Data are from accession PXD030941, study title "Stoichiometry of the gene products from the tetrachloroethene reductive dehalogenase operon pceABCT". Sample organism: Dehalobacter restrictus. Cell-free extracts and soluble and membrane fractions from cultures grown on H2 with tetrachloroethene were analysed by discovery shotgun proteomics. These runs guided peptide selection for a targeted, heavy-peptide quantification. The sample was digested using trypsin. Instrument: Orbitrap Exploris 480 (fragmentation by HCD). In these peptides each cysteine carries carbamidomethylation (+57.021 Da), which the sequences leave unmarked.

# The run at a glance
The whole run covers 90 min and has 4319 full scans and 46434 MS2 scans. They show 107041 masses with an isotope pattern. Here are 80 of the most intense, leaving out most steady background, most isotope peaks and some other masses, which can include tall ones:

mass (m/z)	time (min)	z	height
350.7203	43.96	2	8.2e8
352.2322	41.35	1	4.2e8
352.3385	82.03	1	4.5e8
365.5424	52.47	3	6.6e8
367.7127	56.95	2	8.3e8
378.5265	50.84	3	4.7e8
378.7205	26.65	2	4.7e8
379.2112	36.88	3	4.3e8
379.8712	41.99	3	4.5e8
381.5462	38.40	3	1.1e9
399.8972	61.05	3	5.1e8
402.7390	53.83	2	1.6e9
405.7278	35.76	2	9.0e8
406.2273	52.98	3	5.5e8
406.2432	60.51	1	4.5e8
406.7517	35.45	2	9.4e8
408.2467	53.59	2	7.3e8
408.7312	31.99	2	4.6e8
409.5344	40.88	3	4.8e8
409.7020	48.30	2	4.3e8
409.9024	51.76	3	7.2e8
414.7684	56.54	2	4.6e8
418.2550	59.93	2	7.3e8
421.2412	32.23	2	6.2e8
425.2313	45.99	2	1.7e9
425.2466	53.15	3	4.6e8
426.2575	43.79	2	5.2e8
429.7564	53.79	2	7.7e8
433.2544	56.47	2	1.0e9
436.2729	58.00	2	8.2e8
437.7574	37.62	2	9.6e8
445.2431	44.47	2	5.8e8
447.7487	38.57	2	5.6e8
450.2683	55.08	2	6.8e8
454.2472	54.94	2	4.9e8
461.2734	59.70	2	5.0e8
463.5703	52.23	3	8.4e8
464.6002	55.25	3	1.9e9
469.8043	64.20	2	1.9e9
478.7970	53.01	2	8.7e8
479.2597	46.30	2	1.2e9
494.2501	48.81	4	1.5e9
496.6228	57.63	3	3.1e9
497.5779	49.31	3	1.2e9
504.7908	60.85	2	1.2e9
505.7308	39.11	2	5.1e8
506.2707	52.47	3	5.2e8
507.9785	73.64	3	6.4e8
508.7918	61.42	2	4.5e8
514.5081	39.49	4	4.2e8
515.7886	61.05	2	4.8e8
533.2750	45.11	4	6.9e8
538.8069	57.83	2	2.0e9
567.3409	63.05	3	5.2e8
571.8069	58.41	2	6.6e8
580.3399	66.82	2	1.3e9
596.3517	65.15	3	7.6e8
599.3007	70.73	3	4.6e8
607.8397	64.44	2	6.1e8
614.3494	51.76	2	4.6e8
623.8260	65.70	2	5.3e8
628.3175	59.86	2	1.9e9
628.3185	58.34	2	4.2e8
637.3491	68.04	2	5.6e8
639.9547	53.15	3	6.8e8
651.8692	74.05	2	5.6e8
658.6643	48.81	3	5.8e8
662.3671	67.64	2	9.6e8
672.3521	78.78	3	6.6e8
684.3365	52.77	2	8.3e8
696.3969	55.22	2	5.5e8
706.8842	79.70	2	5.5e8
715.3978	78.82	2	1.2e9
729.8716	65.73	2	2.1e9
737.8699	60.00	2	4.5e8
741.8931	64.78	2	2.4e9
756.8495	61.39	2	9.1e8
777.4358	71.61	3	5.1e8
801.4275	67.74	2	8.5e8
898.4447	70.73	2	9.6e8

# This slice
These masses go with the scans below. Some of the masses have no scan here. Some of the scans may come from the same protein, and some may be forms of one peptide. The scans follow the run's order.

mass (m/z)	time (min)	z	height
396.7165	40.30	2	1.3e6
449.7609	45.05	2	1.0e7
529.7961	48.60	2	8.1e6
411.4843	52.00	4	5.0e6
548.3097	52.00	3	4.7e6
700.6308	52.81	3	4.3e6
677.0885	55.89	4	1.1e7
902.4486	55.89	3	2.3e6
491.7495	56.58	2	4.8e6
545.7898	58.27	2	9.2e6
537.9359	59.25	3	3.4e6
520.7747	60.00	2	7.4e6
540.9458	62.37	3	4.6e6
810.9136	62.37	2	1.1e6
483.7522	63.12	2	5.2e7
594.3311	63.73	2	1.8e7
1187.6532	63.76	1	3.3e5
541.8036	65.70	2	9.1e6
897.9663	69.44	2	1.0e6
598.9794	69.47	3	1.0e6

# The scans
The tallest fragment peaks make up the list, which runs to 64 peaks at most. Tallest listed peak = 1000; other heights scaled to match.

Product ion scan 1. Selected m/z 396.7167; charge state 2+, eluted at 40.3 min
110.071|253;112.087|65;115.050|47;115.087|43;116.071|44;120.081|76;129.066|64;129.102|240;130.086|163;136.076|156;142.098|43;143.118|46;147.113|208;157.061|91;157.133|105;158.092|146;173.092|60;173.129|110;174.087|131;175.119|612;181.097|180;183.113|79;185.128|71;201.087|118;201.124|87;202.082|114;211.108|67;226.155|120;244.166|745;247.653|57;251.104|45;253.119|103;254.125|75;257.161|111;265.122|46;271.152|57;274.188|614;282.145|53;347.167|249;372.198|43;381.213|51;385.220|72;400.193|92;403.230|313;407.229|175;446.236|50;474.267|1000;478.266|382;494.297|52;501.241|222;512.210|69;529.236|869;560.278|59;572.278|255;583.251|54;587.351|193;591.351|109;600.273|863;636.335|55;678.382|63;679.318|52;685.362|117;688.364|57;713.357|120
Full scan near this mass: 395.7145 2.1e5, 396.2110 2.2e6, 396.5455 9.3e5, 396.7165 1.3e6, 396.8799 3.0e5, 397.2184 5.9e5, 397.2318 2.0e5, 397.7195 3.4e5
Proposed peptide: NSIAYPK
Confidence: 0.99
Assigned peaks:
ion	m/z
y_1-H2O	129.10
y_1-NH3	130.09
Y immonium	136.08
y_1	147.11
a_2	174.09
b_2	202.08
y_2-H2O	226.16
y_2	244.17
y_3	407.23
y_4	478.27
y_5	591.35
y_6	678.38

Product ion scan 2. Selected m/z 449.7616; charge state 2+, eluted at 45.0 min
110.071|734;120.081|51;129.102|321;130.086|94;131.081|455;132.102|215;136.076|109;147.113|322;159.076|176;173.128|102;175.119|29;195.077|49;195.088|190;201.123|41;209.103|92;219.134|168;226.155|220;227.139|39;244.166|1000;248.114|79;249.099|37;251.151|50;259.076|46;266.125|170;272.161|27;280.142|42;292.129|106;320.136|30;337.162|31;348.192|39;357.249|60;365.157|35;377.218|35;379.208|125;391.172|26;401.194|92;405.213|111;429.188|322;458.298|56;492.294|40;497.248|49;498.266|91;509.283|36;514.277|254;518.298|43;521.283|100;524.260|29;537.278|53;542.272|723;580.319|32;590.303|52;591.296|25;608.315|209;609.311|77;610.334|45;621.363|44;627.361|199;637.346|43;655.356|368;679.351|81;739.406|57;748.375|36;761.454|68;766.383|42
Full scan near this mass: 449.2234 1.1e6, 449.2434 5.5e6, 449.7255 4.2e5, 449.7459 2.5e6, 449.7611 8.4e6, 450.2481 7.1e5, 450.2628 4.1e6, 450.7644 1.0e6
Proposed peptide: HGAYLLPK
Confidence: 0.99
Assigned peaks:
ion	m/z
H immonium	110.07
y_1-H2O	129.10
y_1-NH3	130.09
Y immonium	136.08
y_1	147.11
b_2	195.09
y_2-H2O	226.16
y_2-NH3	227.14
y_2	244.17
b_3-H2O	248.11
b_3	266.13
internal-GAY	292.13
internal-AYL	348.19
y_3	357.25
a_4	401.19
internal-GAYL	405.21
b_4	429.19
a_5	514.28
b_5-H2O	524.26
b_5	542.27
a_6	627.36
b_6-H2O	637.35
b_6	655.36
y_7	761.45

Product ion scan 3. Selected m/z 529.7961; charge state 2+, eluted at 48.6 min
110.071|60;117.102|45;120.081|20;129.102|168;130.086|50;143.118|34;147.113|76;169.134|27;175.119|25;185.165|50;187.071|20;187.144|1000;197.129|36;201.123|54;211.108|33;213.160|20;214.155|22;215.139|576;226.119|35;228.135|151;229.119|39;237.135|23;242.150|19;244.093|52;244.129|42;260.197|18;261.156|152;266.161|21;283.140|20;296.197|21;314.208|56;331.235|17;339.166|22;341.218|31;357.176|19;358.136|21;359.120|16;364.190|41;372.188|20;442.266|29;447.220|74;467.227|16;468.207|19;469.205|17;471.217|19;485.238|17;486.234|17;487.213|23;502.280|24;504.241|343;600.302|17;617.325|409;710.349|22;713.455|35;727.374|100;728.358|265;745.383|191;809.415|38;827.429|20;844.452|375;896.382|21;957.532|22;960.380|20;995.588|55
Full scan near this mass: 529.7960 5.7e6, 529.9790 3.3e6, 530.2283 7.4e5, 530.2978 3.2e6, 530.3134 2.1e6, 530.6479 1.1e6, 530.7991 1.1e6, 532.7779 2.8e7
Proposed peptide: TLVQLGGENK
Confidence: 0.99
Assigned peaks:
ion	m/z
y_1-H2O	129.10
y_1-NH3	130.09
y_1	147.11
internal-LV-CO	185.17
internal-GE	187.07
a_2	187.14
b_2-H2O	197.13
internal-LV	213.16
internal-QL-CO	214.16
b_2	215.14
internal-VQ	228.14
internal-QL	242.15
internal-EN	244.09
y_2-NH3	244.13
y_2	261.16
b_3-H2O	296.20
b_3	314.21
internal-LVQ	341.22
internal-LGGE	357.18
internal-GGEN	358.14
y_7-H2O 2+	364.19
y_3-H2O	372.19
b_4	442.27
y_4	447.22
y_5-H2O	486.23
y_5-NH3	487.21
y_5	504.24
y_6-NH3	600.30
y_6	617.33
y_7-H2O	727.37
y_7-NH3	728.36
y_7	745.38
y_8-NH3	827.43
y_8	844.45
y_9	957.53

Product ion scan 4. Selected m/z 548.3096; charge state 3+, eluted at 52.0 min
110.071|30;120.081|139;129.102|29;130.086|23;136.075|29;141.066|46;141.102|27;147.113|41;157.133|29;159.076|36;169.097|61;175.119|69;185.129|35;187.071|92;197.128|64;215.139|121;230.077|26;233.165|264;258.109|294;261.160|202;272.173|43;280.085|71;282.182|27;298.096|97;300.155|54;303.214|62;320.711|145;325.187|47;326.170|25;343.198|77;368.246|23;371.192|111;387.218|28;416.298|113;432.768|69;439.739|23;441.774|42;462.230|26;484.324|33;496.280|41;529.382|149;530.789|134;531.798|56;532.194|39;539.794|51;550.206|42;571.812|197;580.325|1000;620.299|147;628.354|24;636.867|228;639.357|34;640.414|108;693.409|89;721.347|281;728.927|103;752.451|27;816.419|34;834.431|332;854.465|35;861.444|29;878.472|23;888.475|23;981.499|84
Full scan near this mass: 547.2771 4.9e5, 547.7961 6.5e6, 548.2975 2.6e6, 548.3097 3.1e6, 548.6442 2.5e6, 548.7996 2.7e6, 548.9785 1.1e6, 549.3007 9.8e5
Proposed peptide: ADALIPALAQNHRPR
Confidence: 0.99
Assigned peaks:
ion	m/z
H immonium	110.07
internal-PA-CO	141.10
internal-AL-CO	157.13
a_2	159.08
internal-PA	169.10
y_1	175.12
internal-AL	185.13
b_2	187.07
b_3	258.11
y_2	272.17
internal-IPA	282.18
internal-DAL	300.16
a_4	343.20
b_4	371.19
y_7 2+	439.74
y_8 2+	496.28
y_9 2+	531.80
y_10-NH3 2+	571.81
y_10 2+	580.33
y_11-NH3 2+	628.35
y_11 2+	636.87
y_12 2+	693.41
y_13 2+	728.93
y_7-NH3	861.44
y_7	878.47

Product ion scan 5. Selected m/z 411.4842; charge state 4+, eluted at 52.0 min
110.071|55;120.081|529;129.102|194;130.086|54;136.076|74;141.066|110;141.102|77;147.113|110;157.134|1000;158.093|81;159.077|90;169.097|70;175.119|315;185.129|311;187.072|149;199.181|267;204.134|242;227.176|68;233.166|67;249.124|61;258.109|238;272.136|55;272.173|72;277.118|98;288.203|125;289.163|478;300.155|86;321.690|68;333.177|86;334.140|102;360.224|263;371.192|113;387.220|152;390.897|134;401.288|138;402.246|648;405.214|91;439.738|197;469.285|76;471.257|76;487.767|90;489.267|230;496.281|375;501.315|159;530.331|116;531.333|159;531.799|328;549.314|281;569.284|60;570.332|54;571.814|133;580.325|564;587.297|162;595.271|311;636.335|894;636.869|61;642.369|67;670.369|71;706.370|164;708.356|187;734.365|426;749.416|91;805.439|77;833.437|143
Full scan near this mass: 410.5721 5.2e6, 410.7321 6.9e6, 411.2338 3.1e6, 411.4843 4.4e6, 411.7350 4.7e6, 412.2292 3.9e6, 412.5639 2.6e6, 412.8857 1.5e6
The same neutral mass as scan 4, in a different charge state and at about the same time. The peaks in common include that scan's b_4, y_1, y_2, y_7 2+, y_8 2+, y_9 2+, y_10 2+ and y_11 2+.
Proposed peptide: ADALIPALAQNHRPR
Confidence: 0.99
Assigned peaks:
ion	m/z
H immonium	110.07
y_1-NH3	158.09
a_2	159.08
y_1	175.12
b_2	187.07
b_3	258.11
y_2	272.17
internal-DAL	300.16
b_4	371.19
y_10 3+	387.22
y_7 2+	439.74
y_8-NH3 2+	487.77
y_8 2+	496.28
y_9 2+	531.80
y_10-NH3 2+	571.81
y_10 2+	580.33
y_11 2+	636.87

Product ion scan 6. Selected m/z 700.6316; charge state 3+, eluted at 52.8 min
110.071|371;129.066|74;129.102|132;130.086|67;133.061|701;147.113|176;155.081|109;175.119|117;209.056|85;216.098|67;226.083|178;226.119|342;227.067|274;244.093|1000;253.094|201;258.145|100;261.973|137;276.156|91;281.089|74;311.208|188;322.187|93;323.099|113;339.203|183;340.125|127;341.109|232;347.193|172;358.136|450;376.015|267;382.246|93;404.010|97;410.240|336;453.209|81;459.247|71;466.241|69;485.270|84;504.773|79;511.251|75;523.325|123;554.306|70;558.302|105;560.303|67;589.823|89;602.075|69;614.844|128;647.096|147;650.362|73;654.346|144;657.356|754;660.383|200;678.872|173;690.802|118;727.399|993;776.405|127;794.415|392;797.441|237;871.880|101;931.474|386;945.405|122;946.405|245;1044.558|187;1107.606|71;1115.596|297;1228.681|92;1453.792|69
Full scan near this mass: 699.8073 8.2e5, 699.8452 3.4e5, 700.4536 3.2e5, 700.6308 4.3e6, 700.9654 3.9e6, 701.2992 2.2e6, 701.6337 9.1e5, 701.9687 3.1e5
Proposed peptide: none found

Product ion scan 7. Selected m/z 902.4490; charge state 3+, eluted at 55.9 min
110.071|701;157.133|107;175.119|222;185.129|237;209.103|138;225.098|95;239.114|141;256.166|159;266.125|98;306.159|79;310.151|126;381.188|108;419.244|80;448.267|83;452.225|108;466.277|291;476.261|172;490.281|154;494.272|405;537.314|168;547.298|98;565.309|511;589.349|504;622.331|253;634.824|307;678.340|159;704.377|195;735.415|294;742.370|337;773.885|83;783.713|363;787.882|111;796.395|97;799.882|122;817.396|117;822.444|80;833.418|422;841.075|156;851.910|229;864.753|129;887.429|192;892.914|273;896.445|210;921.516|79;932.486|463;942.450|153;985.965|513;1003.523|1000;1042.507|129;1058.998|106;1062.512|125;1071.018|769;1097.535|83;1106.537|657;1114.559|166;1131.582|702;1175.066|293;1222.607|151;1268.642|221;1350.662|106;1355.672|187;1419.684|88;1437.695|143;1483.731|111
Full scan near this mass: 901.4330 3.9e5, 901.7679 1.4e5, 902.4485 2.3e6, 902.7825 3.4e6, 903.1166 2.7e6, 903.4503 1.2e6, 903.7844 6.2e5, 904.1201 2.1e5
Proposed peptide: IAATHAGISVGEDGASHQAVEDVALMR
Confidence: 0.99
Assigned peaks:
ion	m/z
H immonium	110.07
a_2	157.13
y_1	175.12
b_2	185.13
internal-HA	209.10
internal-SH	225.10
internal-TH	239.11
b_3	256.17
internal-HQ	266.13
y_2	306.16
internal-ATH	310.15
internal-AATH	381.19
y_3	419.24
a_5	466.28
b_5-H2O	476.26
y_4	490.28
b_5	494.27
a_6	537.31
b_6-H2O	547.30
b_6	565.31
y_5	589.35
b_7	622.33
y_11 2+	634.82
y_12 2+	678.34
y_6	704.38
b_8	735.42
y_14 2+	742.37
b_17 2+	787.88
y_15 2+	799.88
y_24 3+	817.40
b_9	822.44
y_7	833.42
y_25 3+	841.08
b_18 2+	851.91
y_26 3+	864.75
b_19 2+	887.43
y_17 2+	892.91
precursor-H2O 3+	896.45
b_10	921.52
y_8	932.49
y_18 2+	942.45
y_19 2+	985.97
y_9	1003.52
y_20 2+	1042.51
b_22 2+	1059.00
y_21-NH3 2+	1062.51
y_21 2+	1071.02
y_22-H2O 2+	1097.54
y_22 2+	1106.54
y_10-NH3	1114.56
y_10	1131.58
y_23 2+	1175.07
b_13	1222.61
y_11	1268.64
b_15	1350.66
y_12	1355.67
b_16-H2O	1419.68
b_16	1437.70
y_14	1483.73

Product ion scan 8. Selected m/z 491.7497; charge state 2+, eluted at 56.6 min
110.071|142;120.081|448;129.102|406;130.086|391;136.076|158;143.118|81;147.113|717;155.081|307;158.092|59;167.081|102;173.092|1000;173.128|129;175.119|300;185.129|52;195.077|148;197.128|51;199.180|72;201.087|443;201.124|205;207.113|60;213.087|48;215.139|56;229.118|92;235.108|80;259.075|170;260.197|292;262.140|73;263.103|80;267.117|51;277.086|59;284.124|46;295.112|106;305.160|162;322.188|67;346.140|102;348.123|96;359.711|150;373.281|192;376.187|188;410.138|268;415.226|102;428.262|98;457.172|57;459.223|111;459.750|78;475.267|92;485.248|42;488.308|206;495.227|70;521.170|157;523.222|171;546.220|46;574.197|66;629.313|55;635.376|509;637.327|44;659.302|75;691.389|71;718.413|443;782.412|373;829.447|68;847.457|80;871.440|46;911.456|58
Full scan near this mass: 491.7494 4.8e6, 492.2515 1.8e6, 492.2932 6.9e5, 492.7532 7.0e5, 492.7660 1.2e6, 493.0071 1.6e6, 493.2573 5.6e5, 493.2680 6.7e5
Proposed peptide: AEM(ox)FDLIK
Confidence: 0.99
Assigned peaks:
ion	m/z
F immonium	120.08
y_1-H2O	129.10
y_1-NH3	130.09
y_1	147.11
a_2	173.09
b_2	201.09
internal-DL-CO	201.12
internal-DL	229.12
internal-FD-CO	235.11
internal-EM(ox)-H2O	259.08
y_2	260.20
internal-FD	263.10
internal-M(ox)F-CO	267.12
internal-EM(ox)	277.09
b_3-CH4SO	284.12
internal-M(ox)F	295.11
b_3	348.12
y_3	373.28
internal-FDL	376.19
internal-M(ox)FD	410.14
precursor-CH4SO 2+	459.75
y_4	488.31
internal-M(ox)FDL	523.22
b_5-CH4SO	546.22
y_5	635.38
b_6-CH4SO	659.30
y_6-CH4SO	718.41
y_6	782.41
y_7-CH4SO	847.46
y_7	911.46

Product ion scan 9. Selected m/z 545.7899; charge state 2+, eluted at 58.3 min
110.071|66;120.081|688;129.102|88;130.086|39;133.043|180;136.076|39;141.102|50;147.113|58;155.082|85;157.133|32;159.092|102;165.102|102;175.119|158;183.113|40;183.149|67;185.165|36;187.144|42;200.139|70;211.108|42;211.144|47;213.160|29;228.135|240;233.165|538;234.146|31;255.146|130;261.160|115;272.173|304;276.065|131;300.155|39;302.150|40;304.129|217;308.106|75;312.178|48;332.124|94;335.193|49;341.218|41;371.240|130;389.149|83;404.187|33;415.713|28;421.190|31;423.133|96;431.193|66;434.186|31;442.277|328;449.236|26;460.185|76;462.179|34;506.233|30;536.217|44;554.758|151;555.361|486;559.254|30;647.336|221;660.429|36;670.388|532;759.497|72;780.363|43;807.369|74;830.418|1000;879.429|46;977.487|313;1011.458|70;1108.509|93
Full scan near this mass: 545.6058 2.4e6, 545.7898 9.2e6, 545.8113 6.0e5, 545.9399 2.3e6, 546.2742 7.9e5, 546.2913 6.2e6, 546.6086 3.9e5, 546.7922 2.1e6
Proposed peptide: IFCDLAVPR
Confidence: 0.99
Assigned peaks:
ion	m/z
F immonium	120.08
C(cam) immonium	133.04
y_1	175.12
a_2	233.17
y_2-NH3	255.15
b_2	261.16
y_2	272.17
internal-CD	276.07
internal-DLA	300.16
internal-FC	308.11
y_3	371.24
internal-CDL	389.15
y_7 2+	415.71
b_3	421.19
internal-FCD	423.13
y_4	442.28
internal-CDLA	460.19
b_4	536.22
y_5	555.36
y_6	670.39
y_7	830.42
y_8	977.49
Looks chimeric with: INLWPGFCPTHHR [z=3] - b_2 228.14, y_2 312.18, b_3 341.22, y_3 449.24, y_5 647.34, y_6 807.37, y_8 1011.46, y_9 1108.51

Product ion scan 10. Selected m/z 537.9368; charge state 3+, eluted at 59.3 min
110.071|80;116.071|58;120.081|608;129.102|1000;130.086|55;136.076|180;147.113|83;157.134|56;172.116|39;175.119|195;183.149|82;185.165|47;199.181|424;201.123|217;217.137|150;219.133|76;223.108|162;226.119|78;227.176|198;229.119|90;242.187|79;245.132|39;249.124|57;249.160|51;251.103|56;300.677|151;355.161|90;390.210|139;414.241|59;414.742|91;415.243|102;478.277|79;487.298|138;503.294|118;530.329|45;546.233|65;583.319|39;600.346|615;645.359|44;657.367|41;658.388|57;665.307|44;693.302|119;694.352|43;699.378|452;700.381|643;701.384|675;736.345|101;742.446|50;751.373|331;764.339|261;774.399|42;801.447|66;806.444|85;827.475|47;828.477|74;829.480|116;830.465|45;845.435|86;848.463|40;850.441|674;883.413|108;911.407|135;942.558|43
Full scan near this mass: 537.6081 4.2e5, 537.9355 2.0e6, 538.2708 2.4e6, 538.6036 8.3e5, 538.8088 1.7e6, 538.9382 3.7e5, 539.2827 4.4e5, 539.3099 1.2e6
Proposed peptide: EREMFAFTPIQSR
Confidence: 0.99
Assigned peaks:
ion	m/z
F immonium	120.08
y_1	175.12
y_5 2+	300.68
y_3	390.21
y_4	503.29
b_4	546.23
y_5-NH3	583.32
y_5	600.35
a_5	665.31
b_5	693.30
a_6	736.35
b_6	764.34
y_7	848.46
a_7	883.41
b_7	911.41
Looks chimeric with: LIVGSEGVFR [z=2] - b_2 227.18, y_4 478.28, y_6 694.35, y_7 751.37, y_8 850.44

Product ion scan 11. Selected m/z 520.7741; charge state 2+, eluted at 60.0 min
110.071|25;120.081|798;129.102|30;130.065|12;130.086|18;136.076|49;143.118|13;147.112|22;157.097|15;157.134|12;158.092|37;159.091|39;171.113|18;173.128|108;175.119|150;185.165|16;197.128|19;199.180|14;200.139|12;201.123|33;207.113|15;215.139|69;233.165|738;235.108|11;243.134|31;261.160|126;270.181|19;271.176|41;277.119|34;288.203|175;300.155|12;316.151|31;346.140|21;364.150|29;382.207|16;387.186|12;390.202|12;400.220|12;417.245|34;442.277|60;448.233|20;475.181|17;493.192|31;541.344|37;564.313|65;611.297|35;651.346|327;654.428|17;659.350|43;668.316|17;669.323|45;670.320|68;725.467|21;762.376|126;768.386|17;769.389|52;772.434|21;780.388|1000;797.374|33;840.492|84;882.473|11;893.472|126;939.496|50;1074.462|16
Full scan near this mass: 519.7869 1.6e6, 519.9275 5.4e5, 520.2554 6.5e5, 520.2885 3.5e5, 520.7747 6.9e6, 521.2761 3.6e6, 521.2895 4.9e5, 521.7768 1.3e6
Proposed peptide: FIESFEIR
Confidence: 0.99
Assigned peaks:
ion	m/z
F immonium	120.08
y_1-NH3	158.09
y_1	175.12
internal-SF-CO	207.11
internal-IE-CO	215.14
a_2	233.17
internal-SF	235.11
internal-IE	243.13
b_2	261.16
y_2-NH3	271.18
internal-FE	277.12
y_2	288.20
internal-ESF-H2O	346.14
internal-ESF	364.15
b_3	390.20
y_3-NH3	400.22
y_3	417.25
internal-ESFE	493.19
y_4	564.31
y_5	651.35
y_6-H2O	762.38
y_6	780.39
y_7	893.47

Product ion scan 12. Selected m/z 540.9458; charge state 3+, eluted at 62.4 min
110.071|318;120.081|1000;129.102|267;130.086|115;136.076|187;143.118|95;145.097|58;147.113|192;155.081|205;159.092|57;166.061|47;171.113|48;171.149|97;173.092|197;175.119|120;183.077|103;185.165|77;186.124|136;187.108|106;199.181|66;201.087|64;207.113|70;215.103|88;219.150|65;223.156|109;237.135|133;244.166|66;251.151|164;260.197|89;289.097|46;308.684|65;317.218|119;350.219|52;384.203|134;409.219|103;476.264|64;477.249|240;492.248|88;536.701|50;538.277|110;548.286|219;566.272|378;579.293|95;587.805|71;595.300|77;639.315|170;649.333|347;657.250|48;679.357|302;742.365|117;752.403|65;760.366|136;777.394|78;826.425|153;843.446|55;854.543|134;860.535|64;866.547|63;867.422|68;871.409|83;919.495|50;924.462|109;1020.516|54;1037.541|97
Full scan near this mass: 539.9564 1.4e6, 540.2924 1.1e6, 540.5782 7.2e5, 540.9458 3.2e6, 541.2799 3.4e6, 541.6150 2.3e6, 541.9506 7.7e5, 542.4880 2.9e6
Proposed peptide: EAFVHLFQTACGLK
Confidence: 0.99
Assigned peaks:
ion	m/z
H immonium	110.07
F immonium	120.08
y_1-H2O	129.10
y_1-NH3	130.09
internal-GL-CO	143.12
y_1	147.11
internal-GL	171.11
a_2	173.09
b_2-H2O	183.08
b_2	201.09
internal-VH	237.14
y_2	260.20
internal-ACG	289.10
y_3	317.22
internal-VHL	350.22
internal-FVH	384.20
y_4	477.25
y_5	548.29
b_5-H2O	566.27
y_10-NH3 2+	579.29
y_10 2+	587.81
y_6	649.33
b_6-H2O	679.36
y_7-NH3	760.37
y_7	777.39
b_7-H2O	826.43
y_8	924.46
y_9-NH3	1020.52
y_9	1037.54
Looks chimeric with: HLTTEGIEFWYAR [z=3] - y_1 175.12, b_2 251.15, y_3 409.22, y_4 595.30, y_5 742.37, y_6 871.41

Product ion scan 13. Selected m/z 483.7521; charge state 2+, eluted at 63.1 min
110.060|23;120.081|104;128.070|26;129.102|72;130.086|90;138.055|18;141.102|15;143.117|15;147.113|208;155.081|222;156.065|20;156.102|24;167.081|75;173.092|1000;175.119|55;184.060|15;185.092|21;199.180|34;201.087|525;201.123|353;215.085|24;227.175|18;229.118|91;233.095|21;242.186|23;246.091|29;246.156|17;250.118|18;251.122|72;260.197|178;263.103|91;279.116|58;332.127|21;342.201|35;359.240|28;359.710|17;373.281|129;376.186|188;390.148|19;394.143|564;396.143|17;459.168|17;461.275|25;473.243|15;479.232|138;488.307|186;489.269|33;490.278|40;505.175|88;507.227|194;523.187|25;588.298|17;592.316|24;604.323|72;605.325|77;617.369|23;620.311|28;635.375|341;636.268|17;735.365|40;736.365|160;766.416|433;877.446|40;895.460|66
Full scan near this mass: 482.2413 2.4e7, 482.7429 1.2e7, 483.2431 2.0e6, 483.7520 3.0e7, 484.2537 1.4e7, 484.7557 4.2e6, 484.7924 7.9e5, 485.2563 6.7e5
Relative to scan 8, this peptide measures about 16.00 Da lighter. Recurring here: scan 8's b_2, y_1, y_2, y_3, y_4 and y_5. Shifted by that mass: scan 8's b_3 to 332.13, y_6 to 766.42, y_7 to 895.46.
Proposed peptide: AEMFDLIK
Confidence: 0.99
Assigned peaks:
ion	m/z
F immonium	120.08
y_1-H2O	129.10
y_1-NH3	130.09
y_1	147.11
a_2	173.09
internal-LI-CO	199.18
b_2	201.09
internal-LI	227.18
y_2-H2O	242.19
internal-MF-CO	251.12
y_2	260.20
internal-FD	263.10
internal-MF	279.12
b_3	332.13
internal-DLI	342.20
y_3	373.28
internal-FDL	376.19
internal-MFD	394.14
y_4	488.31
internal-FDLI	489.27
internal-MFDL	507.23
internal-EMFD	523.19
y_5-H2O	617.37
y_5	635.38
y_6	766.42
y_7-H2O	877.45
y_7	895.46
Looks chimeric with: DIMNMLAR [z=2] - y_1 175.12, b_2 229.12, y_2 246.16, y_3 359.24, y_4 490.28, y_5 604.32, y_6 735.37

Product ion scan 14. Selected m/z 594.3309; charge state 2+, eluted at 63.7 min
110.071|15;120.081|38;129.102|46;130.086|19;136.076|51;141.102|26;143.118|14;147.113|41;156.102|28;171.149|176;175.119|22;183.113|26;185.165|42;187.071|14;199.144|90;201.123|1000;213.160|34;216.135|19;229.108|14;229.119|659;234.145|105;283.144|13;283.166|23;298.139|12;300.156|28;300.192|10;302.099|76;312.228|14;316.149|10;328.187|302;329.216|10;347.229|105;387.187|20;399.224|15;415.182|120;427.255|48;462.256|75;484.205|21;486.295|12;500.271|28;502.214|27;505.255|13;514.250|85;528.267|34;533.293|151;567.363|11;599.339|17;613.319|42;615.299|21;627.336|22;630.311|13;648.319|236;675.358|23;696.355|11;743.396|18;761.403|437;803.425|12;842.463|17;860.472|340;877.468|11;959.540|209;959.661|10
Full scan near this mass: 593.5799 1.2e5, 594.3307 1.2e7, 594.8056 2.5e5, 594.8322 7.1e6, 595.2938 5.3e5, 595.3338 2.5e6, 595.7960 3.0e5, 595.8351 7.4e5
Proposed peptide: DIVVLDADLSK
Confidence: 0.99
Assigned peaks:
ion	m/z
y_1-H2O	129.10
y_1-NH3	130.09
y_1	147.11
internal-VV-CO	171.15
internal-IV-CO	185.17
internal-DA	187.07
internal-VV	199.14
a_2	201.12
internal-IV	213.16
y_2-H2O	216.14
b_2	229.12
y_2	234.15
internal-LDA	300.16
a_3	300.19
internal-DAD	302.10
internal-IVV	312.23
y_6-NH3 2+	316.15
b_3	328.19
y_3-H2O	329.22
y_3	347.23
internal-ADLS	387.19
internal-VLDA	399.22
internal-LDAD	415.18
b_4	427.26
y_4	462.26
y_5	533.29
y_6-H2O	630.31
y_6	648.32
y_7-H2O	743.40
y_7	761.40
y_8-H2O	842.46
y_8	860.47
y_9	959.54

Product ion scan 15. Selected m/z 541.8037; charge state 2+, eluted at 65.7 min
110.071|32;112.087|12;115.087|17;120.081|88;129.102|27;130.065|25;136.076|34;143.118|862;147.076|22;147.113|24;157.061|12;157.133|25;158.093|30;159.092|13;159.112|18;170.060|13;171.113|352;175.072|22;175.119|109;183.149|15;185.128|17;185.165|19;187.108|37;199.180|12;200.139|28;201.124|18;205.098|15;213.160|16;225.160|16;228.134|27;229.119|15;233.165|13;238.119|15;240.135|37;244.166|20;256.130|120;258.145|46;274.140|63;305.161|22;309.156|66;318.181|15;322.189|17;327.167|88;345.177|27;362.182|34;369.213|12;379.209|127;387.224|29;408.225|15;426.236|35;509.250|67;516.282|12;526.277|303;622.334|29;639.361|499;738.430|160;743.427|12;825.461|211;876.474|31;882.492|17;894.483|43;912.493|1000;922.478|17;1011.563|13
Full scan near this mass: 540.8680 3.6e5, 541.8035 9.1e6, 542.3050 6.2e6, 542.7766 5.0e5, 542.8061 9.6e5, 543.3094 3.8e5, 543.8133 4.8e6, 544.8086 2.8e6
Proposed peptide: AVSSVLFGFR
Confidence: 0.99
Assigned peaks:
ion	m/z
R-NH3 immonium	112.09
F immonium	120.08
a_2	143.12
internal-SS-CO	147.08
internal-SS-H2O	157.06
y_1-NH3	158.09
internal-VS-CO	159.11
b_2	171.11
internal-SS	175.07
y_1	175.12
internal-VL-CO	185.17
internal-VS	187.11
internal-FG	205.10
internal-VL	213.16
b_3-H2O	240.14
internal-VSS-H2O	256.13
b_3	258.15
internal-VSS	274.14
y_2-NH3	305.16
internal-LFG	318.18
y_2	322.19
b_4-H2O	327.17
b_4	345.18
y_3-NH3	362.18
y_3	379.21
internal-SSVL	387.22
b_5-H2O	426.24
y_4-NH3	509.25
y_4	526.28
y_5-NH3	622.33
y_5	639.36
y_6	738.43
y_7	825.46
y_8-H2O	894.48
y_8	912.49
y_9	1011.56

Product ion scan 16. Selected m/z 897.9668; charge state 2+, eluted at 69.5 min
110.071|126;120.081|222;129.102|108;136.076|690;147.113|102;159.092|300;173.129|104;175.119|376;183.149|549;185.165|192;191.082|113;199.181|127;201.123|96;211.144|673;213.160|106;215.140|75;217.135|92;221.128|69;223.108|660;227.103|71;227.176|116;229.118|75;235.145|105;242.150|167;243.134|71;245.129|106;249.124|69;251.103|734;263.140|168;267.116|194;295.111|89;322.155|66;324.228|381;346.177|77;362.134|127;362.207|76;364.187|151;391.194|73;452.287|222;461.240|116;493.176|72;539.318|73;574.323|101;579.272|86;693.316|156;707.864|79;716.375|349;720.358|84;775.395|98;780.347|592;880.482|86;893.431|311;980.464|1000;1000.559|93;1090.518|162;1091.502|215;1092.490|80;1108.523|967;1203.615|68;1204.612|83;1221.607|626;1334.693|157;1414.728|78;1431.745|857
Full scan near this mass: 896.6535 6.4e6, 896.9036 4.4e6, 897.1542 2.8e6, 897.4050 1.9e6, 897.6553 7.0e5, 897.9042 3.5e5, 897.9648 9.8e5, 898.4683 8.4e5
Proposed peptide: SYLPLLQSISNSTSER
Confidence: 0.99
Assigned peaks:
ion	m/z
Y immonium	136.08
internal-SI-CO	173.13
y_1	175.12
internal-LP-CO	183.15
internal-LL-CO	199.18
internal-SI	201.12
internal-LP	211.14
a_2	223.11
internal-LL	227.18
internal-LQ	242.15
b_2	251.10
internal-LPL	324.23
b_3-H2O	346.18
b_3	364.19
y_3	391.19
internal-PLLQ	452.29
b_4	461.24
internal-PLLQS	539.32
b_5	574.32
y_5	579.27
y_6	693.32
y_13-NH3 2+	707.86
y_13 2+	716.38
y_7	780.35
y_8	893.43
y_9	980.46
y_10-H2O	1090.52
y_10-NH3	1091.50
y_10	1108.52
y_11	1221.61
y_12	1334.69
y_13-NH3	1414.73
y_13	1431.75

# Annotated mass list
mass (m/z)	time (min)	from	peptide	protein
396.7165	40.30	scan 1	NSIAYPK	Transketolase family protein (A0A857DK10)
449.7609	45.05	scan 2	HGAYLLPK	hemA
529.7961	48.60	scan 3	TLVQLGGENK	Transketolase family protein (A0A857DK10)
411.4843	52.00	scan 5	ADALIPALAQNHRPR	hemA
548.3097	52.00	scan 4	ADALIPALAQNHRPR	hemA
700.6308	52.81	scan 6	unassigned	-
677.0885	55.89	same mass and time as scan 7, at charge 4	IAATHAGISVGEDGASHQAVEDVALMR	Transketolase family protein (A0A857DK10)
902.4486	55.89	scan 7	IAATHAGISVGEDGASHQAVEDVALMR	Transketolase family protein (A0A857DK10)
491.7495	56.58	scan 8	AEM(ox)FDLIK	Transketolase family protein (A0A857DK10)
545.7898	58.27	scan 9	IFCDLAVPR	hemA
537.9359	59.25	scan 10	EREMFAFTPIQSR	hemA
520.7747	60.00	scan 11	FIESFEIR	hemA
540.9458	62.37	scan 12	EAFVHLFQTACGLK	hemA
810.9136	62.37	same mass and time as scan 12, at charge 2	EAFVHLFQTACGLK	hemA
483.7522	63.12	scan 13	AEMFDLIK	Transketolase family protein (A0A857DK10)
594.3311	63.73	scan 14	DIVVLDADLSK	Transketolase family protein (A0A857DK10)
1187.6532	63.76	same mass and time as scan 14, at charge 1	DIVVLDADLSK	Transketolase family protein (A0A857DK10)
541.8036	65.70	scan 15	AVSSVLFGFR	hemA
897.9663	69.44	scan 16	SYLPLLQSISNSTSER	hemA
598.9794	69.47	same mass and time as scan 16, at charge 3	SYLPLLQSISNSTSER	hemA

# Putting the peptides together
- Scans 1, 3, 7, 8, 13 and 14: 5 peptides of Transketolase family protein (GQ588_14210, A0A857DK10). These scans cover residues 2-9, 22-42, 100-106 and 111-137 of its 321 residues.
- Scans 2, 4, 5, 9, 10, 11, 12, 15 and 16: 8 peptides of Glutamyl-tRNA reductase (hemA, A0A857DM34). These scans cover residues 17-29, 96-109, 218-225, 258-281, 328-351 and 384-393 of its 413 residues.